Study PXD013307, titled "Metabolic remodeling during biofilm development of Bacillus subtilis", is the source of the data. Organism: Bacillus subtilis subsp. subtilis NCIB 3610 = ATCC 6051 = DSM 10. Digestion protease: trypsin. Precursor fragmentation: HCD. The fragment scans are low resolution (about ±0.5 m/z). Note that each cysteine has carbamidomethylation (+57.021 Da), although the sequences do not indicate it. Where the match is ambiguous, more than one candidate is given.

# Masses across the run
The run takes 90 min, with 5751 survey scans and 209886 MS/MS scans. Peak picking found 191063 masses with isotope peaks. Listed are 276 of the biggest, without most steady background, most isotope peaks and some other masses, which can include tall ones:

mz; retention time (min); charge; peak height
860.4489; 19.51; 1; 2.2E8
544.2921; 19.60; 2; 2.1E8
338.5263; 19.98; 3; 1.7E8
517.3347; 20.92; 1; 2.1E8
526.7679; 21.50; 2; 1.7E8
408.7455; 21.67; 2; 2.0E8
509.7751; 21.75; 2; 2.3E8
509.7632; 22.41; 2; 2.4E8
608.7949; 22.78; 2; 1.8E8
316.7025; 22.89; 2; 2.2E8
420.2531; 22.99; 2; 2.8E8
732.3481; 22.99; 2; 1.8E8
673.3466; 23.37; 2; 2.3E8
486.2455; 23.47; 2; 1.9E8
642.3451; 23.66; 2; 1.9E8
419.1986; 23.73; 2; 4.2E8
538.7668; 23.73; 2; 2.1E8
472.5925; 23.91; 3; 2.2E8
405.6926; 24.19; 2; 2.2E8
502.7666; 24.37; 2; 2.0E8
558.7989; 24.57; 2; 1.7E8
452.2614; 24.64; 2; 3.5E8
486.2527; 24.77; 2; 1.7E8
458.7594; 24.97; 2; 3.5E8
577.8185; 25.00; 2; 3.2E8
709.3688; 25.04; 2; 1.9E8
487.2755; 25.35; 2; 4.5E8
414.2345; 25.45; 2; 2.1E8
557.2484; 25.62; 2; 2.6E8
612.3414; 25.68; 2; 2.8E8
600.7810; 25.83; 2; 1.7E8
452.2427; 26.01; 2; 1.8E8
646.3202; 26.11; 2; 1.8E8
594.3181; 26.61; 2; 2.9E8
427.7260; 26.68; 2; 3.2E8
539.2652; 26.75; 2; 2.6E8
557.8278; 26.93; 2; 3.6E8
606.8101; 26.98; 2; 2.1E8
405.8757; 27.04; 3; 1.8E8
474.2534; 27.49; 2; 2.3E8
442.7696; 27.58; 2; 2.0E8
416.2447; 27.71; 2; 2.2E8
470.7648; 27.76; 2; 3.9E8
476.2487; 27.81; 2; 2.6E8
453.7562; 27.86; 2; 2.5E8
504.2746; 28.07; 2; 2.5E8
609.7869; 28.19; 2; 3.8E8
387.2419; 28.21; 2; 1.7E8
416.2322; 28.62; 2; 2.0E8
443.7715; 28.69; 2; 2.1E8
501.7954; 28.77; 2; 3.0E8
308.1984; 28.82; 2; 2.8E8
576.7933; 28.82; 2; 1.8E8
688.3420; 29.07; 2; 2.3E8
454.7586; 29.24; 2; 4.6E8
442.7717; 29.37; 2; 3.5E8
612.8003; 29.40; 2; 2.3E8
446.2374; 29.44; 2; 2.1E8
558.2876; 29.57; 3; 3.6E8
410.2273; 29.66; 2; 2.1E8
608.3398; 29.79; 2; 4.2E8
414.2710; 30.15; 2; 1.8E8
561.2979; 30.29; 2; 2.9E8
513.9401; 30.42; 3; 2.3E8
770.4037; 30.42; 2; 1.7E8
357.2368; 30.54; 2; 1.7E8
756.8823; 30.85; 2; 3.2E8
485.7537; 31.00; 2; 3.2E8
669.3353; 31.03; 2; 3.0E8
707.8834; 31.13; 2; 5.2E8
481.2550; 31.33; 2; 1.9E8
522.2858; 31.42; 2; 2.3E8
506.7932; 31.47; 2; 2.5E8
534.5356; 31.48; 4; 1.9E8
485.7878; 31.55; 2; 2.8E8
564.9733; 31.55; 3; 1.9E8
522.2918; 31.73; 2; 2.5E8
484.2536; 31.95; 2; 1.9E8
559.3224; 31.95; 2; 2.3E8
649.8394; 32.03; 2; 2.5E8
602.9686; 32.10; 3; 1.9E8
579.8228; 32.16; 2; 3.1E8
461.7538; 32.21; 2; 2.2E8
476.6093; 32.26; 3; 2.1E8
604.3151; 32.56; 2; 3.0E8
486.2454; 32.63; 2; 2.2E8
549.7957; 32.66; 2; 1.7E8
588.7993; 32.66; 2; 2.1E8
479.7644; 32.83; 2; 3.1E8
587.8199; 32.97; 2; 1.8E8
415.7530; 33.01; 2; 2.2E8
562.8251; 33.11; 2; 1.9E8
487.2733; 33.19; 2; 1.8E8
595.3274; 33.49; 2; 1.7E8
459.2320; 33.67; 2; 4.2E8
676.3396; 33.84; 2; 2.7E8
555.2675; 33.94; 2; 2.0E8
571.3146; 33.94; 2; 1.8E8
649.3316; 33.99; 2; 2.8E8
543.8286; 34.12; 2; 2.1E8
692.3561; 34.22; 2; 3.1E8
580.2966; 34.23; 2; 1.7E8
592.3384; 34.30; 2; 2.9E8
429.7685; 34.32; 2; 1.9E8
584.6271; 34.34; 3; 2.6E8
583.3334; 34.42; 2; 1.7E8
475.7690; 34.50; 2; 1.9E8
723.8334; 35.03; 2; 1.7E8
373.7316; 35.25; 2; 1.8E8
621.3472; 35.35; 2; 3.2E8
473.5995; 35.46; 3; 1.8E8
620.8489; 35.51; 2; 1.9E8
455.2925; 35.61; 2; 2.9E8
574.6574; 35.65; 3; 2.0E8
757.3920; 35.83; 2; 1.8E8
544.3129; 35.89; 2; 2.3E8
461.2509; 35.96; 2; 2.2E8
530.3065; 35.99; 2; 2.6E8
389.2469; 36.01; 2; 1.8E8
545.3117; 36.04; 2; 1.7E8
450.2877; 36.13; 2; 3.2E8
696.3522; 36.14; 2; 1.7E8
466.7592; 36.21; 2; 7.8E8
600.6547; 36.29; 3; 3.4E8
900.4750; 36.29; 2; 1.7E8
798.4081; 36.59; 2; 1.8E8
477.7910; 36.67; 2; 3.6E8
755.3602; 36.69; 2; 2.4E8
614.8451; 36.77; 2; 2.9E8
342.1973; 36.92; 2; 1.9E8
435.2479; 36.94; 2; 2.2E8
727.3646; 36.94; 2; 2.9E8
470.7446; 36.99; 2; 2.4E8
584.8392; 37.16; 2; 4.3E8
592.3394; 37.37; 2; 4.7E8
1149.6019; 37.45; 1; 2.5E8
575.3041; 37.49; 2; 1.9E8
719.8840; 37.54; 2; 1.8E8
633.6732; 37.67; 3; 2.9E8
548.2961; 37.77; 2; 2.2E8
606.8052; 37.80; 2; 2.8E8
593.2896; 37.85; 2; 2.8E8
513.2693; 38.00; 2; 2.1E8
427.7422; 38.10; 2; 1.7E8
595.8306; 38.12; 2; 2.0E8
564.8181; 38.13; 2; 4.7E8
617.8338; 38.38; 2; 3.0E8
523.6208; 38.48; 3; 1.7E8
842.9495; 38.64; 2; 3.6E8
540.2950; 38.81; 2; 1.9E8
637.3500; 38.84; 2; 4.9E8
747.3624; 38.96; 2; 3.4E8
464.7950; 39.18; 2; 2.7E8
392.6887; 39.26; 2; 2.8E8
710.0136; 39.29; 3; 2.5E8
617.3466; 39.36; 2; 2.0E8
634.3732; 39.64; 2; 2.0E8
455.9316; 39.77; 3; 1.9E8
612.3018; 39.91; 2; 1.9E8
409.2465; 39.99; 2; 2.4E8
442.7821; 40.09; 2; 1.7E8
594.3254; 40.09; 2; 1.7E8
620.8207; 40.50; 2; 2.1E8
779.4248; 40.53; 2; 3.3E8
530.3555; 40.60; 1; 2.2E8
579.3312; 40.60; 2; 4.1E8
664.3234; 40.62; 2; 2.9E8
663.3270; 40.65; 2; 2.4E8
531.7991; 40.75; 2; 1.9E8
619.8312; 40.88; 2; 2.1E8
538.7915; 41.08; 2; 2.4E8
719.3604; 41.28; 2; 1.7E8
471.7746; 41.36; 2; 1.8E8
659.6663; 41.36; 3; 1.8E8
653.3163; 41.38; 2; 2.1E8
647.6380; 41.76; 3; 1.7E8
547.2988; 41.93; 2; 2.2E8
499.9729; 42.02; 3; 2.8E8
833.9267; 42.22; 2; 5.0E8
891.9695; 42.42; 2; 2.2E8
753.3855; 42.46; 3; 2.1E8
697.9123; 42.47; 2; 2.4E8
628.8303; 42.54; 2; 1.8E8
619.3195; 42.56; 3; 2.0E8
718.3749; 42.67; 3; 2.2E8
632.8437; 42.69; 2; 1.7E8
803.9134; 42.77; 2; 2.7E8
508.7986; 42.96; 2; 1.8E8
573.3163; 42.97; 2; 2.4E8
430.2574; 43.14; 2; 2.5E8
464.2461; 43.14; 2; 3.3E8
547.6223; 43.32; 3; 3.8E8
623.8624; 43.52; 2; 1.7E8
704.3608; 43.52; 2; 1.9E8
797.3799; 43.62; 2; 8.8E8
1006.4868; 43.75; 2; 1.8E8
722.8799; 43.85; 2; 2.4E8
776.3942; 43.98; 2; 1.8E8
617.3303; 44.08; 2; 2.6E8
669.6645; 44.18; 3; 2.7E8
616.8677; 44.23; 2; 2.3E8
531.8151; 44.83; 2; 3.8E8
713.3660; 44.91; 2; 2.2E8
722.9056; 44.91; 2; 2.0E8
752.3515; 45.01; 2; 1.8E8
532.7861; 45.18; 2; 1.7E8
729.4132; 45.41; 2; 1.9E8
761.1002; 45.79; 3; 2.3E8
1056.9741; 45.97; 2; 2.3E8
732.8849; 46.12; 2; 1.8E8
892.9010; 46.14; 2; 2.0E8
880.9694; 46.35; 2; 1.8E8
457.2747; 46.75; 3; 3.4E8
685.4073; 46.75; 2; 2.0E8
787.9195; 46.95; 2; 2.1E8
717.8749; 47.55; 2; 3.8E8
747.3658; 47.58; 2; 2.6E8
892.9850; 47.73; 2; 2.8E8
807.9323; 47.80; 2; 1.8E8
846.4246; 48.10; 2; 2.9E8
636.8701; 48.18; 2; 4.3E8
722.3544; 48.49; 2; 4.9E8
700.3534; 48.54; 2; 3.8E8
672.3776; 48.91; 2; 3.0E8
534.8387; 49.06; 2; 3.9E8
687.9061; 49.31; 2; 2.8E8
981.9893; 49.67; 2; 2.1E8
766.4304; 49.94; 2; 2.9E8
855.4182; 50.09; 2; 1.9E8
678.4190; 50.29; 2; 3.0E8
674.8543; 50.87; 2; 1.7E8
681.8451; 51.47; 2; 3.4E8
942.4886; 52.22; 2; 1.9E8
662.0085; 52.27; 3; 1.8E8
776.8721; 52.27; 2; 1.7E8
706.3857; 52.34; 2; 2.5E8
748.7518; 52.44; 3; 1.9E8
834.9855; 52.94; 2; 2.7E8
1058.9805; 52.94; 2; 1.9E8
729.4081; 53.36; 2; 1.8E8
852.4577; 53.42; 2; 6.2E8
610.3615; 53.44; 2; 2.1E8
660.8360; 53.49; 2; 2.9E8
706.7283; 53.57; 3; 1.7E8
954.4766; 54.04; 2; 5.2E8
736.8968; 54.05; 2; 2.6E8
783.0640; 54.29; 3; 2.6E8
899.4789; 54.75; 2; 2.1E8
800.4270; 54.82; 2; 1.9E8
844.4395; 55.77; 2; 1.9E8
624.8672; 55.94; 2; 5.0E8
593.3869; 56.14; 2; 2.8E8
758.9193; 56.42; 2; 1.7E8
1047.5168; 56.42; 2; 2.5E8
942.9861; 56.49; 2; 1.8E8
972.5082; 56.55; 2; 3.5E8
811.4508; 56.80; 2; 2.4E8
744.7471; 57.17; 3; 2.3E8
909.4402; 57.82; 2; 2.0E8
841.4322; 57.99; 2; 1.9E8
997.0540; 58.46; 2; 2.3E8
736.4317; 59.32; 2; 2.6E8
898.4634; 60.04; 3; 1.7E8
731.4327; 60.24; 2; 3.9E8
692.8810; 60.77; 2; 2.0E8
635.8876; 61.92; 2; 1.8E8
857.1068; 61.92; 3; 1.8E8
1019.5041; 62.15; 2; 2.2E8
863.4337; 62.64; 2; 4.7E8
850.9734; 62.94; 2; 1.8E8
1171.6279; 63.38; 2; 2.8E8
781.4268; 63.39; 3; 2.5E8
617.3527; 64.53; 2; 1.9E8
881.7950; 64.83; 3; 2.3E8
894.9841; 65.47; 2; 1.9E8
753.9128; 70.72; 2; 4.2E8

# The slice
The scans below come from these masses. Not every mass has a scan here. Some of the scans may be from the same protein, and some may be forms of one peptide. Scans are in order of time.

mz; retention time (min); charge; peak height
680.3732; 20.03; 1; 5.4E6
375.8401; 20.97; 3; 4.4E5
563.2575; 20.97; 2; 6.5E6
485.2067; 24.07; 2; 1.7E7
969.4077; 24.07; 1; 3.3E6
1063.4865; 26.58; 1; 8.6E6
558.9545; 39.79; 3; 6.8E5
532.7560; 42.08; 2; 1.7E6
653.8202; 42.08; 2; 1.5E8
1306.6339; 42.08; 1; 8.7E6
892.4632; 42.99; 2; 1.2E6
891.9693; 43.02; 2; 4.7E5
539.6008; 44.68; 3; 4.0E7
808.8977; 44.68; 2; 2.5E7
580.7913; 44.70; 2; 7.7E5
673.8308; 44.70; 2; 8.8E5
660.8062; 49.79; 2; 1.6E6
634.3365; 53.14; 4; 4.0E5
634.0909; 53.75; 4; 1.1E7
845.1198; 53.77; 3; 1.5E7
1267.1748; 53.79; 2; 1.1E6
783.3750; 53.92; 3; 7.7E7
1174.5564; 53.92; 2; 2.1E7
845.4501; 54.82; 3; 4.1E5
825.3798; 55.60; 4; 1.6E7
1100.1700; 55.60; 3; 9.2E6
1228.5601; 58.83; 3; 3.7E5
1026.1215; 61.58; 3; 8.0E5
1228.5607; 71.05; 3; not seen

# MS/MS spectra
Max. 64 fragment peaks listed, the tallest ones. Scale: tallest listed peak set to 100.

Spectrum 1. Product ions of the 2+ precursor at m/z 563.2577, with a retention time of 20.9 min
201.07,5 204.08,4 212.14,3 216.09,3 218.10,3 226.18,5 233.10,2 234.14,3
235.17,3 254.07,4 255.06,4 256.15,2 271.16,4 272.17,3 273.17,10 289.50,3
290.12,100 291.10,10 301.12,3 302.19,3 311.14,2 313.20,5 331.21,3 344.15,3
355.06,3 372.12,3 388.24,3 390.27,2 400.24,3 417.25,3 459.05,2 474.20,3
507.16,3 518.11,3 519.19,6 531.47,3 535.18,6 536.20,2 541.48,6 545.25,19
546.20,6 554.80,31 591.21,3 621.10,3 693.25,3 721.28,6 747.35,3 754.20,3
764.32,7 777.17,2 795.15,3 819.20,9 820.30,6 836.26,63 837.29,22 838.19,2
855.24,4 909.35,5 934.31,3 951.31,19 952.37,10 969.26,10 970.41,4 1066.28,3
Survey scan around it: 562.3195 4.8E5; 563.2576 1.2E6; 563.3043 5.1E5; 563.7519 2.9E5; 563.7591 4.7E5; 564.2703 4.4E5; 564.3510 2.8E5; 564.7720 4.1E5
ID: RNTYWDDR, 0.99
Source protein: Uncharacterized protein YfmG (yfmG, O34722)
Peak labels:
mz,ion
290.12,y2
591.21,y4
754.20,y5
855.24,y6
969.26,y7
271.16,b2
372.12,b3
535.18,b4
721.28,b5
836.26,b6
951.31,b7
273.17,y2-NH3
254.07,b2-NH3
355.06,b3-NH3
518.11,b4-NH3
819.20,b6-NH3
934.31,b7-NH3
344.15,a3
507.16,a4
693.25,a5
536.20,b4 iso1
952.37,b7 iso1
970.41,y7 iso1

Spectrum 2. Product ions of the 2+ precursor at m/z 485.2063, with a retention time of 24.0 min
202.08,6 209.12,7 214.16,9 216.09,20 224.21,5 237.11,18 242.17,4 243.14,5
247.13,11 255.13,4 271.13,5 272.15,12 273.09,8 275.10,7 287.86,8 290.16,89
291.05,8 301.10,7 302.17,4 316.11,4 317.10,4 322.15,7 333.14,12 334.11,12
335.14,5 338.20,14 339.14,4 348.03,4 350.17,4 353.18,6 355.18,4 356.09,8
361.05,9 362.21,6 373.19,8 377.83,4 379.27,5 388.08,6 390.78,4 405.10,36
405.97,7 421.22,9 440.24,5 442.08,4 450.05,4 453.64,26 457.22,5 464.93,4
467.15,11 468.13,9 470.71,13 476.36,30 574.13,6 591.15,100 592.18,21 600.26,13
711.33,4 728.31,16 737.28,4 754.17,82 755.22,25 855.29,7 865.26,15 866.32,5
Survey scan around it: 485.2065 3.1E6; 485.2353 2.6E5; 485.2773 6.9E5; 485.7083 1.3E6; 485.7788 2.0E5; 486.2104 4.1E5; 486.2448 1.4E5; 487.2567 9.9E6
Compared with scan 1, this peptide measures about 156.10 Da lighter. Recurring here: scan 1's y2, y4, y5 and y6. Moved by the same mass: that scan's b3 to 216.09 (b2 here), b4 to 379.27 (b3 here).
ID: NTYWDDR, 0.99
Source protein: Uncharacterized protein YfmG (yfmG, O34722)
Peak labels:
mz,ion
290.16,y2
405.10,y3
591.15,y4
754.17,y5
855.29,y6
216.09,b2
379.27,b3
272.15,y2-H2O
388.08,y3-NH3
574.13,y4-NH3
737.28,y5-NH3
361.05,b3-H2O
476.36,parent-H2O^2+
405.97,y3 iso1
592.18,y4 iso1
755.22,y5 iso1

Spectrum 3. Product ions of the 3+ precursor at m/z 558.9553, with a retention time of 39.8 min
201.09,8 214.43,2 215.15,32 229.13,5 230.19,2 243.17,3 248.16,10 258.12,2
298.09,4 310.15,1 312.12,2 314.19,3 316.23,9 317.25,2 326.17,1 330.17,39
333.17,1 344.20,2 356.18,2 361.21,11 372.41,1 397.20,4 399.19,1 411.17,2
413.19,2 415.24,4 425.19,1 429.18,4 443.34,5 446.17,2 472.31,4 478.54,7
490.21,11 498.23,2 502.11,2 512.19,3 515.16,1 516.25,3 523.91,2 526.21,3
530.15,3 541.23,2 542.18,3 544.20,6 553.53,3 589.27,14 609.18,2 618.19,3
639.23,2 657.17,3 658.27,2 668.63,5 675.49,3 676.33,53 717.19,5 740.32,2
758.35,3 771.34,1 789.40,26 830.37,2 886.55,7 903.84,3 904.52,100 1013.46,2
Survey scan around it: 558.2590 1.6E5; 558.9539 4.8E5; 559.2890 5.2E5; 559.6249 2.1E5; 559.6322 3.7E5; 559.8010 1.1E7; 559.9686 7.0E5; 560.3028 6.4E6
ID: ELPTEFQWEK(but)AAR, 0.25
Source protein: Uncharacterized protein YfmG (yfmG, O34722), if the peptide is right
Peak labels:
mz,ion
258.12,y4^2+
553.53,y8^2+
668.63,y10^2+
243.17,b2
229.13,y2-NH3
1013.46,b8-H2O
215.15,a2
312.12,a3

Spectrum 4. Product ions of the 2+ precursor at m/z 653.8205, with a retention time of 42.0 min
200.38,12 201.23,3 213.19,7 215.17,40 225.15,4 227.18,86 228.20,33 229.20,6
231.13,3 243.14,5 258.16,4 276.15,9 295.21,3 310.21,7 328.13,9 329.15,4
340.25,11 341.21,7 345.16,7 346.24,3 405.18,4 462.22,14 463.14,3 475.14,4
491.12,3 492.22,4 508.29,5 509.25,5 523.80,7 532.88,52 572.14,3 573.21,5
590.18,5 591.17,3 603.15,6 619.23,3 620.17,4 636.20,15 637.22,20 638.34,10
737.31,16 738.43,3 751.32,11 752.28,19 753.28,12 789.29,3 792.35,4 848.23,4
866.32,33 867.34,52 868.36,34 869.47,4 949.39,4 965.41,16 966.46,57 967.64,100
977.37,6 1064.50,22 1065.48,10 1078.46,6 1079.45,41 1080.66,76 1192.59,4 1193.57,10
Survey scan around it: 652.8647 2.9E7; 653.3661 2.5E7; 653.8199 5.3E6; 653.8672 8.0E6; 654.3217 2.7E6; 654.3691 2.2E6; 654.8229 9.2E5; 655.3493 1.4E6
ID: ELPTEFQWEK, 0.99
Source protein: Uncharacterized protein YfmG (yfmG, O34722)
Peak labels:
mz,ion
276.15,y2
462.22,y3
590.18,y4
737.31,y5
866.32,y6
967.64,y7
1064.50,y8
532.88,y8^2+
243.14,b2
340.25,b3
258.16,y2-H2O
573.21,y4-NH3
848.23,y6-H2O
949.39,y7-H2O
225.15,b2-H2O
215.17,a2
463.14,y3 iso1
738.43,y5 iso1
1065.48,y8 iso1

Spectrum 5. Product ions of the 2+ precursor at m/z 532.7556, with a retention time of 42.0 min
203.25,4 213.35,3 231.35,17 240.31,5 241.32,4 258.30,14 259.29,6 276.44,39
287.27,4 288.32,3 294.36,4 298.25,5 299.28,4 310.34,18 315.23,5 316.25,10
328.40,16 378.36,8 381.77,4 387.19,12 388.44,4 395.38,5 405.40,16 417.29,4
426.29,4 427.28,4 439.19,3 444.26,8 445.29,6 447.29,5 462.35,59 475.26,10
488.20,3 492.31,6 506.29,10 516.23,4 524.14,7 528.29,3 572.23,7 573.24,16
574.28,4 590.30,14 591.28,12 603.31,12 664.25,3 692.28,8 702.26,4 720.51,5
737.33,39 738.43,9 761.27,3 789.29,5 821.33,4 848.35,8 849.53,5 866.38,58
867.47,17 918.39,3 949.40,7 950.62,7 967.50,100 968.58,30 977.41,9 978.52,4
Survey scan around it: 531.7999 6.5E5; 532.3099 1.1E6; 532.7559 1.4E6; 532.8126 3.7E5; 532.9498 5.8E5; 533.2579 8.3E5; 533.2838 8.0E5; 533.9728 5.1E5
Against scan 4, the neutral mass is about 242.13 Da lighter. The two peak together, so the shorter may have broken off the longer in the ion source. Recurring here: scan 4's y2, y3, y4, y5, y6 and y7.
ID: PTEFQWEK, 0.99
Source protein: Uncharacterized protein YfmG (yfmG, O34722)
Peak labels:
mz,ion
276.44,y2
462.35,y3
590.30,y4
737.33,y5
866.38,y6
967.50,y7
328.40,b3
475.26,b4
603.31,b5
789.29,b6
918.39,b7
258.30,y2-H2O
444.26,y3-H2O
572.23,y4-H2O
573.24,y4-NH3
848.35,y6-H2O
949.40,y7-H2O
310.34,b3-H2O
447.29,a4
574.28,y4-NH3 iso1
738.43,y5 iso1
867.47,y6 iso1
968.58,y7 iso1

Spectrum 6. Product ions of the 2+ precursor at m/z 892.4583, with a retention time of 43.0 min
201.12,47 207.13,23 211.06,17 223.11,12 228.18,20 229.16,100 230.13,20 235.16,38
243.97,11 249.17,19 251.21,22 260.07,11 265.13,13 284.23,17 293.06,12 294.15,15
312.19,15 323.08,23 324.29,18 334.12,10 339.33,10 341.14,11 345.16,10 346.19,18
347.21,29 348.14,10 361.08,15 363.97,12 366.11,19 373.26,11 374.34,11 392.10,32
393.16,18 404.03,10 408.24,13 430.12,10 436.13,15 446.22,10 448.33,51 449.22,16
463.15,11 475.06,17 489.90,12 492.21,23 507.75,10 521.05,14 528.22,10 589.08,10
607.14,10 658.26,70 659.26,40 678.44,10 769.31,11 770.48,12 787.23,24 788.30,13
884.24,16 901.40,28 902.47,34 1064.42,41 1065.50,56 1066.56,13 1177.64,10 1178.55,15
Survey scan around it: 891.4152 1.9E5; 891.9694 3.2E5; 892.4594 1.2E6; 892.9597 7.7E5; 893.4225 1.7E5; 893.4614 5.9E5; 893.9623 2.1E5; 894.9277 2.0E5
ID: VQ(deam)YAGSLYNEPITSLK, 0.95
Source protein: Uncharacterized protein YfmG (yfmG, O34722)
Peak labels:
mz,ion
260.07,y2
347.21,y3
448.33,y4
658.26,y6
787.23,y7
901.40,y8
1064.42,y9
1177.64,y10
229.16,b2
392.10,b3
463.15,b4
607.14,b6
430.12,y4-H2O
211.06,b2-H2O
446.22,b4-NH3
201.12,a2
363.97,a3
492.21,a5
589.08,b6-H2O or y10^2+
769.31,y7-H2O or y14-H2O^2+
449.22,y4 iso1
788.30,y7 iso1

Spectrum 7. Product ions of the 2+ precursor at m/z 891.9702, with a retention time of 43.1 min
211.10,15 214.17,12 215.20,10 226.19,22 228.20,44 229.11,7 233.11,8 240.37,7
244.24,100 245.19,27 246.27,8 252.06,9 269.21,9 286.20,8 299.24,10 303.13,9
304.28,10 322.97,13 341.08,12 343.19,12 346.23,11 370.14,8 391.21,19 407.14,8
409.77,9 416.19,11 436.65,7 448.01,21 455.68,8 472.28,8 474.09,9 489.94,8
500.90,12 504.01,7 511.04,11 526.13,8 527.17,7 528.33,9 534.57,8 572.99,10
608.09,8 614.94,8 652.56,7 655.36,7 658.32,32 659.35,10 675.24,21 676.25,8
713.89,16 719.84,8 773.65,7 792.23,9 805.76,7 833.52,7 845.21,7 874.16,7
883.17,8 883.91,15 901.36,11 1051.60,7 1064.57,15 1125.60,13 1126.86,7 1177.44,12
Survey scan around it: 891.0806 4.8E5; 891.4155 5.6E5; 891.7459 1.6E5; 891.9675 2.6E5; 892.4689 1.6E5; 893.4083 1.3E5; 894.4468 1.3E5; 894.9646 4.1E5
Compared with scan 6, this peptide measures about 0.98 Da lighter. Shared peaks include that scan's y4, y6, y8, y9 and y10.
ID: VQYAGSLYNEPITSLK, 0.90
Source protein: Uncharacterized protein YfmG (yfmG, O34722)
Peak labels:
mz,ion
448.01,y4
658.32,y6
901.36,y8
1064.57,y9
1177.44,y10
228.20,b2
391.21,b3
1125.60,b10
833.52,y15-H2O^2+
211.10,b2-NH3
659.35,y6 iso1

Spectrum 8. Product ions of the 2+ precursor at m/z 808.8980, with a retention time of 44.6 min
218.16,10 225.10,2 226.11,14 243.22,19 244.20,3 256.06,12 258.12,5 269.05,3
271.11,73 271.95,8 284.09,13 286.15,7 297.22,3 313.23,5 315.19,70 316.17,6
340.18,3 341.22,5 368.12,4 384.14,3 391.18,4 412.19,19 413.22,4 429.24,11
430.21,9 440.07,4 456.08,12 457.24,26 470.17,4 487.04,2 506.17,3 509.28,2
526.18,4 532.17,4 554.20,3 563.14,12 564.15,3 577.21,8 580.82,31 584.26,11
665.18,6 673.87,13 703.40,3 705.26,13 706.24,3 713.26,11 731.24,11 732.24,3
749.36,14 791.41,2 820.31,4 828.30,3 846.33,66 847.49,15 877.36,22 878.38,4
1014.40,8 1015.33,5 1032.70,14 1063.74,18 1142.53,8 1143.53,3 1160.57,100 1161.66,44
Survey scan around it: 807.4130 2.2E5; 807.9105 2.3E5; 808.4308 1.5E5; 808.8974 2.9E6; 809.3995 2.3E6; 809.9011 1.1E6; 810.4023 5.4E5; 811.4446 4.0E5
ID: GNVWPWGDKFDPAK, 0.99
Source protein: Uncharacterized protein YfmG (yfmG, O34722)
Peak labels:
mz,ion
218.16,y2
315.19,y3
430.21,y4
577.21,y5
705.26,y6
877.36,y8
1160.57,y10
580.82,y10^2+
673.87,y11^2+
271.11,b3
457.24,b4
554.20,b5
297.22,y3-H2O
412.19,y4-H2O
1142.53,y10-H2O
243.22,a3
429.24,a4
526.18,a5
706.24,y6 iso1
878.38,y8 iso1
1161.66,y10 iso1

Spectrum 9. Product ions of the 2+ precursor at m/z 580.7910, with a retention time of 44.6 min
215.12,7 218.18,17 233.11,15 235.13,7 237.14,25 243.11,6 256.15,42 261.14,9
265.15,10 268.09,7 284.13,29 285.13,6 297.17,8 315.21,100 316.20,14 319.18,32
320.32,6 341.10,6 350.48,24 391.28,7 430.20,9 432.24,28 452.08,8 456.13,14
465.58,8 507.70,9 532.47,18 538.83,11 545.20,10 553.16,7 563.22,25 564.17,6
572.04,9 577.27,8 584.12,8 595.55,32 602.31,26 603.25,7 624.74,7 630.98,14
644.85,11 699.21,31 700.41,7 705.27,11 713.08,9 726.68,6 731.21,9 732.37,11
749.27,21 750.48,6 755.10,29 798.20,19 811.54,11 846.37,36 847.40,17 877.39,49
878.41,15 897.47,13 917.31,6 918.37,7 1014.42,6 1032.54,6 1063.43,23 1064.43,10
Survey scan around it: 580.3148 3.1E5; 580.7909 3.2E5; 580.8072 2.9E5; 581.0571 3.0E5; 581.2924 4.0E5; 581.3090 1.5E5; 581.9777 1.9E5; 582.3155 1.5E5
Against scan 8, the neutral mass is about 456.21 Da lighter. The two peak together, so the shorter may have broken off the longer in the ion source. Recurring here: that scan's y2, y3, y4, y5, y6 and y8.
ID: PWGDKFDPAK, 0.99
Source protein: Uncharacterized protein YfmG (yfmG, O34722)
Peak labels:
mz,ion
218.18,y2
315.21,y3
430.20,y4
577.27,y5
705.27,y6
877.39,y8
1063.43,y9
532.47,y9^2+
284.13,b2
341.10,b3
456.13,b4
731.21,b6
846.37,b7
1014.42,b9
507.70,b9^2+
297.17,y3-H2O
256.15,a2
572.04,parent-H2O^2+
847.40,b7 iso1
878.41,y8 iso1
1064.43,y9 iso1

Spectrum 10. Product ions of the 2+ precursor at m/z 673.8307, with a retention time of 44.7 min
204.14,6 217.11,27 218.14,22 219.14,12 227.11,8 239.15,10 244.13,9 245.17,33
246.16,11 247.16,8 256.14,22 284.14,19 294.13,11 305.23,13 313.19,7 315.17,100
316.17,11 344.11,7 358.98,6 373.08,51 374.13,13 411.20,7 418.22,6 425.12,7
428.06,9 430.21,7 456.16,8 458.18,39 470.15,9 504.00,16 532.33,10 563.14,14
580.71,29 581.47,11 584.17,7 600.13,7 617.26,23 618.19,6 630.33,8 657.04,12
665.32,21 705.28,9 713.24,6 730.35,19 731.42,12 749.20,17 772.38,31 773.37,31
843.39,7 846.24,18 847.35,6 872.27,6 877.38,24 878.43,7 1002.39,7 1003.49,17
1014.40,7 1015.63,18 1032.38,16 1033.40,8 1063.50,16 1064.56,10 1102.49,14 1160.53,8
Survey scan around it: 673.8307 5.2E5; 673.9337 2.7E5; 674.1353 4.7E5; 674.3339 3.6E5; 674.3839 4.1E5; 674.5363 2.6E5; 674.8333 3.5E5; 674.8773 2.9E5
Relative to scan 9, the neutral mass is about 186.08 Da heavier. The two peak together, so the shorter may have broken off the longer in the ion source. Shared peaks include scan 9's y2, y3, y4, y6, y8, y9 and y9^2+. Moved by the same mass: scan 9's b2 to 470.15 (b3 here), b7 to 1032.38 (b8 here).
ID: WPWGDKFDPAK, 0.99
Source protein: Uncharacterized protein YfmG (yfmG, O34722)
Peak labels:
mz,ion
218.14,y2
315.17,y3
430.21,y4
705.28,y6
411.20,y7^2+
877.38,y8
1063.50,y9
532.33,y9^2+
1160.53,y10
580.71,y10^2+
284.14,b2
470.15,b3
1032.38,b8
1014.40,b8-H2O
256.14,a2
878.43,y8 iso1
1033.40,b8 iso1
1064.56,y9 iso1

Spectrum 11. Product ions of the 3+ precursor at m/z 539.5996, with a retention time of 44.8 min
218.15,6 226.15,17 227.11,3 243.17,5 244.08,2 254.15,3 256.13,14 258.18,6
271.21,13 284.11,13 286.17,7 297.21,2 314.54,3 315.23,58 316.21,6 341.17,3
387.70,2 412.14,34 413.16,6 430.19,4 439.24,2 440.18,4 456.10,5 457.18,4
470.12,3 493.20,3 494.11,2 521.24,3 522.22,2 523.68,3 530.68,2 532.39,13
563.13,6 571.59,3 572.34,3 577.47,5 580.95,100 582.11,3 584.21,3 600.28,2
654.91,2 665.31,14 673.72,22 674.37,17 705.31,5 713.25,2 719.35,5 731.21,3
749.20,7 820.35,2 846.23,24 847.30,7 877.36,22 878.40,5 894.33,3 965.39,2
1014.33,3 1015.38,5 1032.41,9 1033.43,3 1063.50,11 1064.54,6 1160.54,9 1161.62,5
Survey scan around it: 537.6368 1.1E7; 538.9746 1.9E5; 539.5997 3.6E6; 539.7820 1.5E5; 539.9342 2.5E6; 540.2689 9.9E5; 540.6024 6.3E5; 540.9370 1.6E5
Same neutral mass as scan 8, in a different charge state and at about the same time. Shared peaks include scan 8's y2, y3, y4, y6, y8, y10, y10^2+ and y11^2+.
ID: GNVWPWGDKFDPAK, 0.99
Source protein: Uncharacterized protein YfmG (yfmG, O34722)
Peak labels:
mz,ion
218.15,y2
315.23,y3
430.19,y4
705.31,y6
820.35,y7
877.36,y8
1063.50,y9
532.39,y9^2+
1160.54,y10
580.95,y10^2+
673.72,y11^2+
271.21,b3
297.21,y3-H2O
412.14,y4-H2O
254.15,b3-NH3
440.18,b4-NH3
243.17,a3
665.31,y11-NH3^2+ or y11-H2O^2+
878.40,y8 iso1
1064.54,y9 iso1
1161.62,y10 iso1

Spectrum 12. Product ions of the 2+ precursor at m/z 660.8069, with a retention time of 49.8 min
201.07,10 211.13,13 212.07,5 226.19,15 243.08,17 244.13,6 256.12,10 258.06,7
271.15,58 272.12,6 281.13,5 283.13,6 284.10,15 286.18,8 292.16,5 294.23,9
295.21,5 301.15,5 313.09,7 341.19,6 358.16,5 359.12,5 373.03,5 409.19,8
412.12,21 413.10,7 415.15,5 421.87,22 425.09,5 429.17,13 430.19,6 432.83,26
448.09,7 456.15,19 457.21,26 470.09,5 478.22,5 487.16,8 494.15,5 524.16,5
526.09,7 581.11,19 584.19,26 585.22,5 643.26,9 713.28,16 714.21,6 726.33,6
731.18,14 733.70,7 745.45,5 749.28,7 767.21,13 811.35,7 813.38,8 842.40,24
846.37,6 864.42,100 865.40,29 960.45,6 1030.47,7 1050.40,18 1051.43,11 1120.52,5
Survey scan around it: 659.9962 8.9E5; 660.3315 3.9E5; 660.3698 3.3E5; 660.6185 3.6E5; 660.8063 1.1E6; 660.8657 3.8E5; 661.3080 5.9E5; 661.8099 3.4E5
Compared with scan 11, this peptide measures about 296.18 Da lighter. Recurring here: that scan's b3. Shifted by that mass: that scan's y6 to 409.19 (y3 here), y7 to 524.16 (y4 here), y8 to 581.11 (y5 here), y9 to 767.21 (y6 here), y10 to 864.42 (y7 here).
ID: GNVWPWGDKFD, 0.99
Source protein: Uncharacterized protein YfmG (yfmG, O34722)
Peak labels:
mz,ion
281.13,y2
409.19,y3
524.16,y4
581.11,y5
767.21,y6
864.42,y7
432.83,y7^2+
1050.40,y8
271.15,b3
457.21,b4
749.28,y6-H2O
846.37,y7-H2O
243.08,a3
429.17,a4
865.40,y7 iso1
1051.43,y8 iso1

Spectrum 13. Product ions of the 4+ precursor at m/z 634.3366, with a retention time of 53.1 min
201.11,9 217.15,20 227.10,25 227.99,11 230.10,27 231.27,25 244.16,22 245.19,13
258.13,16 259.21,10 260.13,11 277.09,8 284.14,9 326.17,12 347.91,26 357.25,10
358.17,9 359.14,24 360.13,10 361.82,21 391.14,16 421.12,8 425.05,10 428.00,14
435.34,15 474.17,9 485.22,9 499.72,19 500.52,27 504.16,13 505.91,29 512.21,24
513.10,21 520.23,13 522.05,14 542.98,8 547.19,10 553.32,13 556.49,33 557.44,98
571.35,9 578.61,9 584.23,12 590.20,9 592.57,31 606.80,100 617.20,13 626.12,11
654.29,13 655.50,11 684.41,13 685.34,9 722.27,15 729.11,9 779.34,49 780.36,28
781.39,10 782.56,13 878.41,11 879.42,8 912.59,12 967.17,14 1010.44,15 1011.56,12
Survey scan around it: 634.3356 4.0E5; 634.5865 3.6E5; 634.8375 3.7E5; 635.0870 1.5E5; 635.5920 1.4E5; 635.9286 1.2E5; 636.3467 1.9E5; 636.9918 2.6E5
ID: RAFHPIFEN(deam)VPFNSVNSFAVLK, 0.65; RAFHPIFENVPFNSVN(deam)SFAVLK, 0.20
The site of the modification is ambiguous.
Source protein: Uncharacterized protein YfmG (yfmG, O34722)
Peak labels, taking the likeliest candidate:
mz,ion
260.13,y2
359.14,y3
512.21,b4
722.27,b6
361.82,b6^2+
435.34,b7^2+
499.72,b8^2+
557.44,b9^2+
606.80,b10^2+
729.11,b12^2+

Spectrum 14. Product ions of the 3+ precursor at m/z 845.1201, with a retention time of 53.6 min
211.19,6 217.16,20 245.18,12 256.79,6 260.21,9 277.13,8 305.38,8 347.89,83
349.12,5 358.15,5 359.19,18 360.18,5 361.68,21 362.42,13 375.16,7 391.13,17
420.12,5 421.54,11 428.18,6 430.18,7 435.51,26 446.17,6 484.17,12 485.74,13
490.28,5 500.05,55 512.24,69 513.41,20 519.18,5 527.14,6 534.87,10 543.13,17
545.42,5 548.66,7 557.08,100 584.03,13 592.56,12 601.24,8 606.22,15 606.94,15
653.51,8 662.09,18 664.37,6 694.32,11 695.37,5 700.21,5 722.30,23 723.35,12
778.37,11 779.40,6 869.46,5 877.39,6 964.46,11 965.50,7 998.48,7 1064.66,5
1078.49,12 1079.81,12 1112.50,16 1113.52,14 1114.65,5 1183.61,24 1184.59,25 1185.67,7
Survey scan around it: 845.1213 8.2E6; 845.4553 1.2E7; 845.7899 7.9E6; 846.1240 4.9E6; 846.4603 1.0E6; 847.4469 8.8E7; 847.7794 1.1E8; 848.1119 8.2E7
ID: RAFHPIFENVPFNSVNSFAVLK, 0.99
Source protein: Uncharacterized protein YfmG (yfmG, O34722)
Peak labels:
mz,ion
260.21,y2
359.19,y3
430.18,y4
664.37,y6
778.37,y7
877.39,y8
964.46,y9
1078.49,y10
662.09,y12^2+
375.16,b3
512.24,b4
256.79,b4^2+
722.30,b6
361.68,b6^2+
869.46,b7
435.51,b7^2+
998.48,b8
500.05,b8^2+
1112.50,b9
557.08,b9^2+
606.22,b10^2+
211.19,b2-NH3
358.15,b3-NH3
484.17,a4
694.32,a6
1183.61,a10
360.18,y3 iso1
513.41,b4 iso1
723.35,b6 iso1
779.40,y7 iso1
965.50,y9 iso1
1113.52,b9 iso1

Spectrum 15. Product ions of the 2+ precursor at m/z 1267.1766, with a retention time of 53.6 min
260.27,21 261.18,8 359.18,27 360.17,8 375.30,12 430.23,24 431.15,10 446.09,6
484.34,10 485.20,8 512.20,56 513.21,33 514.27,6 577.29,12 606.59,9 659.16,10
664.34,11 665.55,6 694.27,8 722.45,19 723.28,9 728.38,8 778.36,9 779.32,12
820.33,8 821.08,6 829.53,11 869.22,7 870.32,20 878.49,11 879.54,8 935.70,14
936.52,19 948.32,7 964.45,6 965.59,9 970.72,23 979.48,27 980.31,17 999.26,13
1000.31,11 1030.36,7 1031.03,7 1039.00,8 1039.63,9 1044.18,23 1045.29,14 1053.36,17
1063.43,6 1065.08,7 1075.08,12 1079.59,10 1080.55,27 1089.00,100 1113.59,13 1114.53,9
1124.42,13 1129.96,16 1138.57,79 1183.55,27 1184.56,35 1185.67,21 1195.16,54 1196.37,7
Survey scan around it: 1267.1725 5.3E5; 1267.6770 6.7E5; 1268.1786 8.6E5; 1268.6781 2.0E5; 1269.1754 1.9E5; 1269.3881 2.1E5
The same neutral mass as scan 14, in a different charge state and at about the same time. Recurring here: that scan's b4, b6, y2, y3, y4, y6, y7 and y9.
ID: RAFHPIFENVPFNSVNSFAVLK, 0.99
Source protein: Uncharacterized protein YfmG (yfmG, O34722)
Peak labels:
mz,ion
260.27,y2
359.18,y3
430.23,y4
577.29,y5
664.34,y6
778.36,y7
964.45,y9
375.30,b3
512.20,b4
722.45,b6
694.27,a6
1183.55,a10
360.17,y3 iso1
431.15,y4 iso1
723.28,b6 iso1

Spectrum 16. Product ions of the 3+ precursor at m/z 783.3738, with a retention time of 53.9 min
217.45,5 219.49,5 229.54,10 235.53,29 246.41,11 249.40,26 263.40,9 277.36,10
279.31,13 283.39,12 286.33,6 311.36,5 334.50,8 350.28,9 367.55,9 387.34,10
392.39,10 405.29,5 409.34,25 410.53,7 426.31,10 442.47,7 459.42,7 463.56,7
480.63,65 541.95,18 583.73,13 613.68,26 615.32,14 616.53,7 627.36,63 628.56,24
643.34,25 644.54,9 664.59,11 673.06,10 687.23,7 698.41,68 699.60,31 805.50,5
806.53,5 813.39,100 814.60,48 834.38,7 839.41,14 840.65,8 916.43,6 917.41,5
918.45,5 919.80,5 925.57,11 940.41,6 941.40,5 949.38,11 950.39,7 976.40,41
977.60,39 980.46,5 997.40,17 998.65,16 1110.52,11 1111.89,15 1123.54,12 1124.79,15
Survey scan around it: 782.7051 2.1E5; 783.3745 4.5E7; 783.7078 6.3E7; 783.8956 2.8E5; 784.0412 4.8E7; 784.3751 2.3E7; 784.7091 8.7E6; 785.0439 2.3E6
ID: YLDNHPVTGIDFYDAFAYAR, 0.99
Source protein: Uncharacterized protein YfmG (yfmG, O34722)
Peak labels:
mz,ion
409.34,y3
627.36,y5
698.41,y6
813.39,y7
976.40,y8
1123.54,y9
643.34,b5
839.41,b7
940.41,b8
997.40,b9
1110.52,b10
613.68,b11^2+
980.46,b9-NH3
615.32,a5 or y16^3+
410.53,y3 iso1
699.60,y6 iso1

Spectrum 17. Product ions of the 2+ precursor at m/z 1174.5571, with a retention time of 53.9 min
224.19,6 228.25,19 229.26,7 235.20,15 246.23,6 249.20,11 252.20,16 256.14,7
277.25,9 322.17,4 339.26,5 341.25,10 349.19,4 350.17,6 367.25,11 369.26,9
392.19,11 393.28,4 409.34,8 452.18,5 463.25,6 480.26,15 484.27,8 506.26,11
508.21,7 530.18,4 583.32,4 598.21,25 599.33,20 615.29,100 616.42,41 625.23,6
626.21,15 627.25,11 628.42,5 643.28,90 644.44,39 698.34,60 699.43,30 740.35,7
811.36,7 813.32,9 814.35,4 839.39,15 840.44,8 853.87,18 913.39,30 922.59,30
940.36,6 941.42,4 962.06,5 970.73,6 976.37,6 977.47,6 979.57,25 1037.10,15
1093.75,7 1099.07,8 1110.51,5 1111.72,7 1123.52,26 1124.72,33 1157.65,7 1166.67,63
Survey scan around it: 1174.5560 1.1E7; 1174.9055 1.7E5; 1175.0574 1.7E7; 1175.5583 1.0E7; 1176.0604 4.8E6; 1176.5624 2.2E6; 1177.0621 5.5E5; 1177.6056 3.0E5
Same neutral mass as scan 16, at another charge and at about the same time. Shared peaks include that scan's b7, b8, b10, y3, y6, y7, y8 and y9.
ID: YLDNHPVTGIDFYDAFAYAR, 0.99
Source protein: Uncharacterized protein YfmG (yfmG, O34722)
Peak labels:
mz,ion
246.23,y2
409.34,y3
480.26,y4
698.34,y6
813.32,y7
976.37,y8
1123.52,y9
853.87,y15^2+
277.25,b2
392.19,b3
506.26,b4
643.28,b5
740.35,b6
839.39,b7
940.36,b8
1110.51,b10
463.25,y4-NH3
625.23,b5-H2O
626.21,b5-NH3
249.20,a2
615.29,a5
811.36,a7
644.44,b5 iso1
699.43,y6 iso1
814.35,y7 iso1
840.44,b7 iso1
941.42,b8 iso1

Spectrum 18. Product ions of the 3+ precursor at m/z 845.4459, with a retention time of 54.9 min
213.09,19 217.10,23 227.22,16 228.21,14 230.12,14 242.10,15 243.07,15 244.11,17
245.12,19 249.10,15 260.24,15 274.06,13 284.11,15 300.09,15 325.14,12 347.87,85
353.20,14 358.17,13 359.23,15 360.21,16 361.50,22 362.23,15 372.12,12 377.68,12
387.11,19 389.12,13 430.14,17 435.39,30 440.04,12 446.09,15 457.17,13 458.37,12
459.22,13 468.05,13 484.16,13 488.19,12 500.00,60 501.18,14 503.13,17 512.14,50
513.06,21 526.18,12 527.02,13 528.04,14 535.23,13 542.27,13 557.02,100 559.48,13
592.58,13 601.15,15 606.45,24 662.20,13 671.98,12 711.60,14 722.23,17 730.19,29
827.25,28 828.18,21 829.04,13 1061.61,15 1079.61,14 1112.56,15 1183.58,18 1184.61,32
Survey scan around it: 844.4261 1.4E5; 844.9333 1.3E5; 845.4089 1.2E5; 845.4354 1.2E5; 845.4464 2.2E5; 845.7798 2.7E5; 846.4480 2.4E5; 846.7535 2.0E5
Against scan 15, the neutral mass is about 0.98 Da heavier. The peaks in common include scan 15's b4, b6, y2, y3 and y4.
ID: RAFHPIFENVPFNSVN(deam)SFAVLK, 0.60; RAFHPIFENVPFN(deam)SVNSFAVLK, 0.30
The site of the modification is ambiguous.
Source protein: Uncharacterized protein YfmG (yfmG, O34722)
Peak labels, taking the likeliest candidate:
mz,ion
260.24,y2
359.23,y3
430.14,y4
662.20,y12^2+
512.14,b4
722.23,b6
435.39,b7^2+
500.00,b8^2+
1112.56,b9
557.02,b9^2+
606.45,b10^2+
242.10,y2-H2O
1079.61,y10 or b19-H2O^2+
513.06,b4 iso1

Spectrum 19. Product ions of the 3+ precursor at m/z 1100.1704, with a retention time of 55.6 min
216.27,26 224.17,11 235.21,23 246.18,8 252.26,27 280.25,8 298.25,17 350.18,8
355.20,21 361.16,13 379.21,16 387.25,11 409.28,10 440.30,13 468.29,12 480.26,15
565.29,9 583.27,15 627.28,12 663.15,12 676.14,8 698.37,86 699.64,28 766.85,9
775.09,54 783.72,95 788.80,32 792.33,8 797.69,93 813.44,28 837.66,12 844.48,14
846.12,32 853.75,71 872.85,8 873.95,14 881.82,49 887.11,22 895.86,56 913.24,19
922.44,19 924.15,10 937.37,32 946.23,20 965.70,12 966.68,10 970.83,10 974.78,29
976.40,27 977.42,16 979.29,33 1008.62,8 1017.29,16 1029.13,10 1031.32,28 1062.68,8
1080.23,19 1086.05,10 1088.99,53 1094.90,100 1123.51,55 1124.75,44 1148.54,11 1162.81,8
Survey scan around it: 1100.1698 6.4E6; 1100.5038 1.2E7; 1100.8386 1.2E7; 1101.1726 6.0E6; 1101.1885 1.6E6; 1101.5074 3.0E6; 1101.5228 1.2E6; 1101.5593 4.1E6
Relative to scan 17, the neutral mass is about 950.39 Da heavier. The peaks in common include that scan's y2, y3, y4, y6, y7, y8, y9 and y15^2+.
ID: NTYWDDRYLDNHPVTGIDFYDAFAYAR, 0.99
Source protein: Uncharacterized protein YfmG (yfmG, O34722)
Peak labels:
mz,ion
246.18,y2
409.28,y3
480.26,y4
627.28,y5
698.37,y6
813.44,y7
976.40,y8
1123.51,y9
676.14,y11^2+
853.75,y15^2+
922.44,y16^2+
979.29,y17^2+
783.72,y20^3+
873.95,y22^3+
379.21,b3
565.29,b4
797.69,b12^2+
846.12,b13^2+
895.86,b14^2+
946.23,b15^2+
1031.32,b17^2+
775.09,b19^3+
361.16,b3-H2O
977.42,y8 iso1

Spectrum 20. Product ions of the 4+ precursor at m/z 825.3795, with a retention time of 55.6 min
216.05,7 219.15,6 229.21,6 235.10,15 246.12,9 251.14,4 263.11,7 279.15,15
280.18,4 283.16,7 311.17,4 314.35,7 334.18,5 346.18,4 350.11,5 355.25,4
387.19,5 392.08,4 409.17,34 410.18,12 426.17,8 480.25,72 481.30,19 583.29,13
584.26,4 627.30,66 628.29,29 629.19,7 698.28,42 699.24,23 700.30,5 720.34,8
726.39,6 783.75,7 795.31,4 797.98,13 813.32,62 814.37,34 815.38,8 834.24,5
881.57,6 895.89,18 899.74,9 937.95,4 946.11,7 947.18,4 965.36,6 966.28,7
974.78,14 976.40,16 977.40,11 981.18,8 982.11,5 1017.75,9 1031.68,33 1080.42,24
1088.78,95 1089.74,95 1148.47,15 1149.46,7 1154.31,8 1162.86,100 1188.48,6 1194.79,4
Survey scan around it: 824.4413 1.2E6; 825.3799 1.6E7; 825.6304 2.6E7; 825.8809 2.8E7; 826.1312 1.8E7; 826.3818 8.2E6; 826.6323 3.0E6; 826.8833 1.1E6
The same neutral mass as scan 19, at another charge and at about the same time. Recurring here: scan 19's b15^2+, y2, y3, y4, y5, y6, y7 and y8.
ID: NTYWDDRYLDNHPVTGIDFYDAFAYAR, 0.99
Source protein: Uncharacterized protein YfmG (yfmG, O34722)
Peak labels:
mz,ion
246.12,y2
409.17,y3
480.25,y4
627.30,y5
698.28,y6
813.32,y7
976.40,y8
216.05,b2
895.89,b14^2+
946.11,b15^2+
1088.78,b18^2+
965.36,b16-H2O^2+
410.18,y3 iso1
481.30,y4 iso1
628.29,y5 iso1
699.24,y6 iso1
814.37,y7 iso1
977.40,y8 iso1

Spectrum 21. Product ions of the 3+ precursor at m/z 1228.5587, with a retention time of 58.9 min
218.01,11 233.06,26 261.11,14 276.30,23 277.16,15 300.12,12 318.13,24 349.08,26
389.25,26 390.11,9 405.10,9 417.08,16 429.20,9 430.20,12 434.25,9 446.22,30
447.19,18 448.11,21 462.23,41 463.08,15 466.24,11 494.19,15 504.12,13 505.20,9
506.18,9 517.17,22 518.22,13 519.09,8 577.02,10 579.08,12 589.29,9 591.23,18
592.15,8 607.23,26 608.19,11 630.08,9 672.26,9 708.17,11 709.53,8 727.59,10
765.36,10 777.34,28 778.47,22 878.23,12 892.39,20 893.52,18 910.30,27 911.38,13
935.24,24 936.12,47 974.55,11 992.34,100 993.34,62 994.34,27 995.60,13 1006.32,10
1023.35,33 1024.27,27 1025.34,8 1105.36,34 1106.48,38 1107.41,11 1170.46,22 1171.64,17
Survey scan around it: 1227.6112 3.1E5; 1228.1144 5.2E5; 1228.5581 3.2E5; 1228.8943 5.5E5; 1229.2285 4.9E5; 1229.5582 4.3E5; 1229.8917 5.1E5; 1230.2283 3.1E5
ID: ELNHLTSDIFEQNGESPYGVCGMIGGTWEWTR, 0.90
Source protein: Uncharacterized protein YfmG (yfmG, O34722)
Peak labels:
mz,ion
462.23,y3
591.23,y4
777.34,y5
878.23,y6
935.24,y7
992.34,y8
1105.36,y9
494.19,b4
607.23,b5
708.17,b6
910.30,b8
1023.35,b9
1170.46,b10
589.29,b5-H2O
892.39,b8-H2O
1006.32,b9-NH3
389.25,y5^2+ or b7-H2O^2+
463.08,y3 iso1
592.15,y4 iso1
608.19,b5 iso1
911.38,b8 iso1
993.34,y8 iso1
1024.27,b9 iso1
1171.64,b10 iso1

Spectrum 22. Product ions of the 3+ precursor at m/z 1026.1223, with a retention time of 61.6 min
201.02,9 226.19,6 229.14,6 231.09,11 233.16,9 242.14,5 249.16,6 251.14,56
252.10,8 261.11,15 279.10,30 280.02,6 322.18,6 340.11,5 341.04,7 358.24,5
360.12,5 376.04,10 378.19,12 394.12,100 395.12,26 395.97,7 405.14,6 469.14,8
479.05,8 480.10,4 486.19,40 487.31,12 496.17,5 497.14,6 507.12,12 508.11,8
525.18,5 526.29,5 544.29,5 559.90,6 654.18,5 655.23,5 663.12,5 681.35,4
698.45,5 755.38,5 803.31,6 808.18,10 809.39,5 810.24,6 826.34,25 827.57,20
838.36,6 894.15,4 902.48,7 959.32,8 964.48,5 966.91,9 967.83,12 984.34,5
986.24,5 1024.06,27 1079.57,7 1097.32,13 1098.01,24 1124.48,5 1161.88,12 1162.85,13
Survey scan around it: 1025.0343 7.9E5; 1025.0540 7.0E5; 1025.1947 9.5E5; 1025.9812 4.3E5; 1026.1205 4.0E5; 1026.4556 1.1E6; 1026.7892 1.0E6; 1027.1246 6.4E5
ID: DYDIFTEFIEEN(-nh3)GHIFCHPNEPQNK, 0.55; DYDIFTEFIEENGHIFCHPN(-nh3)EPQNK, 0.10
The site of the modification is ambiguous.
Source protein: Uncharacterized protein YfmG (yfmG, O34722), if the peptide is right
Peak labels, taking the likeliest candidate:
mz,ion
261.11,y2
486.19,y4
826.34,y7
902.48,y15^2+
966.91,y16^2+
1097.32,y18^2+
1161.88,y19^2+
279.10,b2
394.12,b3
507.12,b4
654.18,b5
755.38,b6
378.19,b6^2+
376.04,b3-H2O
251.14,a2
395.12,b3 iso1
487.31,y4 iso1

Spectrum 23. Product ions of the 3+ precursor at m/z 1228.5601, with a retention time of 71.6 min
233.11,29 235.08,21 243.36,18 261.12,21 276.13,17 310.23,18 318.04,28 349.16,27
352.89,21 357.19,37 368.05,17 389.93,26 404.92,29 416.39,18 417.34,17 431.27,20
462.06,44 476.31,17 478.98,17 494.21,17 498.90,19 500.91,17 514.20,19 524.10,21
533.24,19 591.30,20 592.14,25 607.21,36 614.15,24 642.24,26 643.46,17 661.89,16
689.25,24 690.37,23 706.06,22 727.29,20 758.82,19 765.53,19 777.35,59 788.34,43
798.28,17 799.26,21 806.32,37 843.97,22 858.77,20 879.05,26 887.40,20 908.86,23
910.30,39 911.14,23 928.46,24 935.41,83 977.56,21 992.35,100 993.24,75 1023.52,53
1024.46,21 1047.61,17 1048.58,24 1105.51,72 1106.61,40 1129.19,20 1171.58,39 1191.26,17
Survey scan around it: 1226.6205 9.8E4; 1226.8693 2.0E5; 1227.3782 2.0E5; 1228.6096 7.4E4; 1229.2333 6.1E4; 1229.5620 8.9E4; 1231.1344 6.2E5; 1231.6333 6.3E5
The same precursor as scan 21, but 13 min later. Recurring here: scan 21's b8, b9, y3, y4, y5, y7, y8 and y9.
ID: ELNHLTSDIFEQNGESPYGVCGMIGGTWEWTR, 0.99
Source protein: Uncharacterized protein YfmG (yfmG, O34722)
Peak labels:
mz,ion
276.13,y2
462.06,y3
591.30,y4
777.35,y5
935.41,y7
992.35,y8
1105.51,y9
727.29,y12^2+
1129.19,y20^2+
357.19,b3
494.21,b4
607.21,b5
910.30,b8
1023.52,b9
911.14,b8 iso1
993.24,y8 iso1
1024.46,b9 iso1
1106.61,y9 iso1

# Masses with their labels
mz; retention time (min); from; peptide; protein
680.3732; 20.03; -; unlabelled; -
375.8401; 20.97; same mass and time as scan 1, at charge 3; RNTYWDDR; yfmG
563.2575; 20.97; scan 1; RNTYWDDR; yfmG
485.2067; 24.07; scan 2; NTYWDDR; yfmG
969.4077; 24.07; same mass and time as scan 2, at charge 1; NTYWDDR; yfmG
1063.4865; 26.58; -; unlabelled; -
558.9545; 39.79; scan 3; ELPTEFQWEK(but)AAR (only a guess); yfmG, if the peptide is right
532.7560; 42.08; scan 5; PTEFQWEK; yfmG
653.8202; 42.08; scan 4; ELPTEFQWEK; yfmG
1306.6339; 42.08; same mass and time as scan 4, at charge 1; ELPTEFQWEK; yfmG
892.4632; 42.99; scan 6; VQ(deam)YAGSLYNEPITSLK; yfmG
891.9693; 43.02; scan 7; VQYAGSLYNEPITSLK; yfmG
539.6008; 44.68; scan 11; GNVWPWGDKFDPAK; yfmG
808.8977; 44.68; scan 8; GNVWPWGDKFDPAK; yfmG
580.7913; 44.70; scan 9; PWGDKFDPAK; yfmG
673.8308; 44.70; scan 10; WPWGDKFDPAK; yfmG
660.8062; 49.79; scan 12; GNVWPWGDKFD; yfmG
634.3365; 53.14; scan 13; RAFHPIFEN(deam)VPFNSVNSFAVLK (site uncertain); yfmG
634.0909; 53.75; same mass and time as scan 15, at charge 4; RAFHPIFENVPFNSVNSFAVLK; yfmG
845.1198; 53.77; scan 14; RAFHPIFENVPFNSVNSFAVLK; yfmG
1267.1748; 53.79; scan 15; RAFHPIFENVPFNSVNSFAVLK; yfmG
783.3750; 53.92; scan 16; YLDNHPVTGIDFYDAFAYAR; yfmG
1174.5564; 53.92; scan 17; YLDNHPVTGIDFYDAFAYAR; yfmG
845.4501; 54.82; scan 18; RAFHPIFENVPFNSVN(deam)SFAVLK (site uncertain); yfmG
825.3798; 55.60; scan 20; NTYWDDRYLDNHPVTGIDFYDAFAYAR; yfmG
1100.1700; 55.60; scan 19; NTYWDDRYLDNHPVTGIDFYDAFAYAR; yfmG
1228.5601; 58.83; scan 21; ELNHLTSDIFEQNGESPYGVCGMIGGTWEWTR; yfmG
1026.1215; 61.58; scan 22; DYDIFTEFIEEN(-nh3)GHIFCHPNEPQNK (uncertain); yfmG, if the peptide is right
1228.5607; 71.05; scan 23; ELNHLTSDIFEQNGESPYGVCGMIGGTWEWTR; yfmG

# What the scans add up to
- Scans 1, 2, 4, 5, 6, 7, 8, 9, 10, 11, 12, 13, 14, 15, 16, 17, 18, 19, 20, 21 and 23: 13 peptides of Uncharacterized protein YfmG (yfmG, O34722). These scans cover residues 282-309, 314-323, 330-359, 373-404 and 411-432 of its 487 residues. Scans 3 and 22 may belong here too.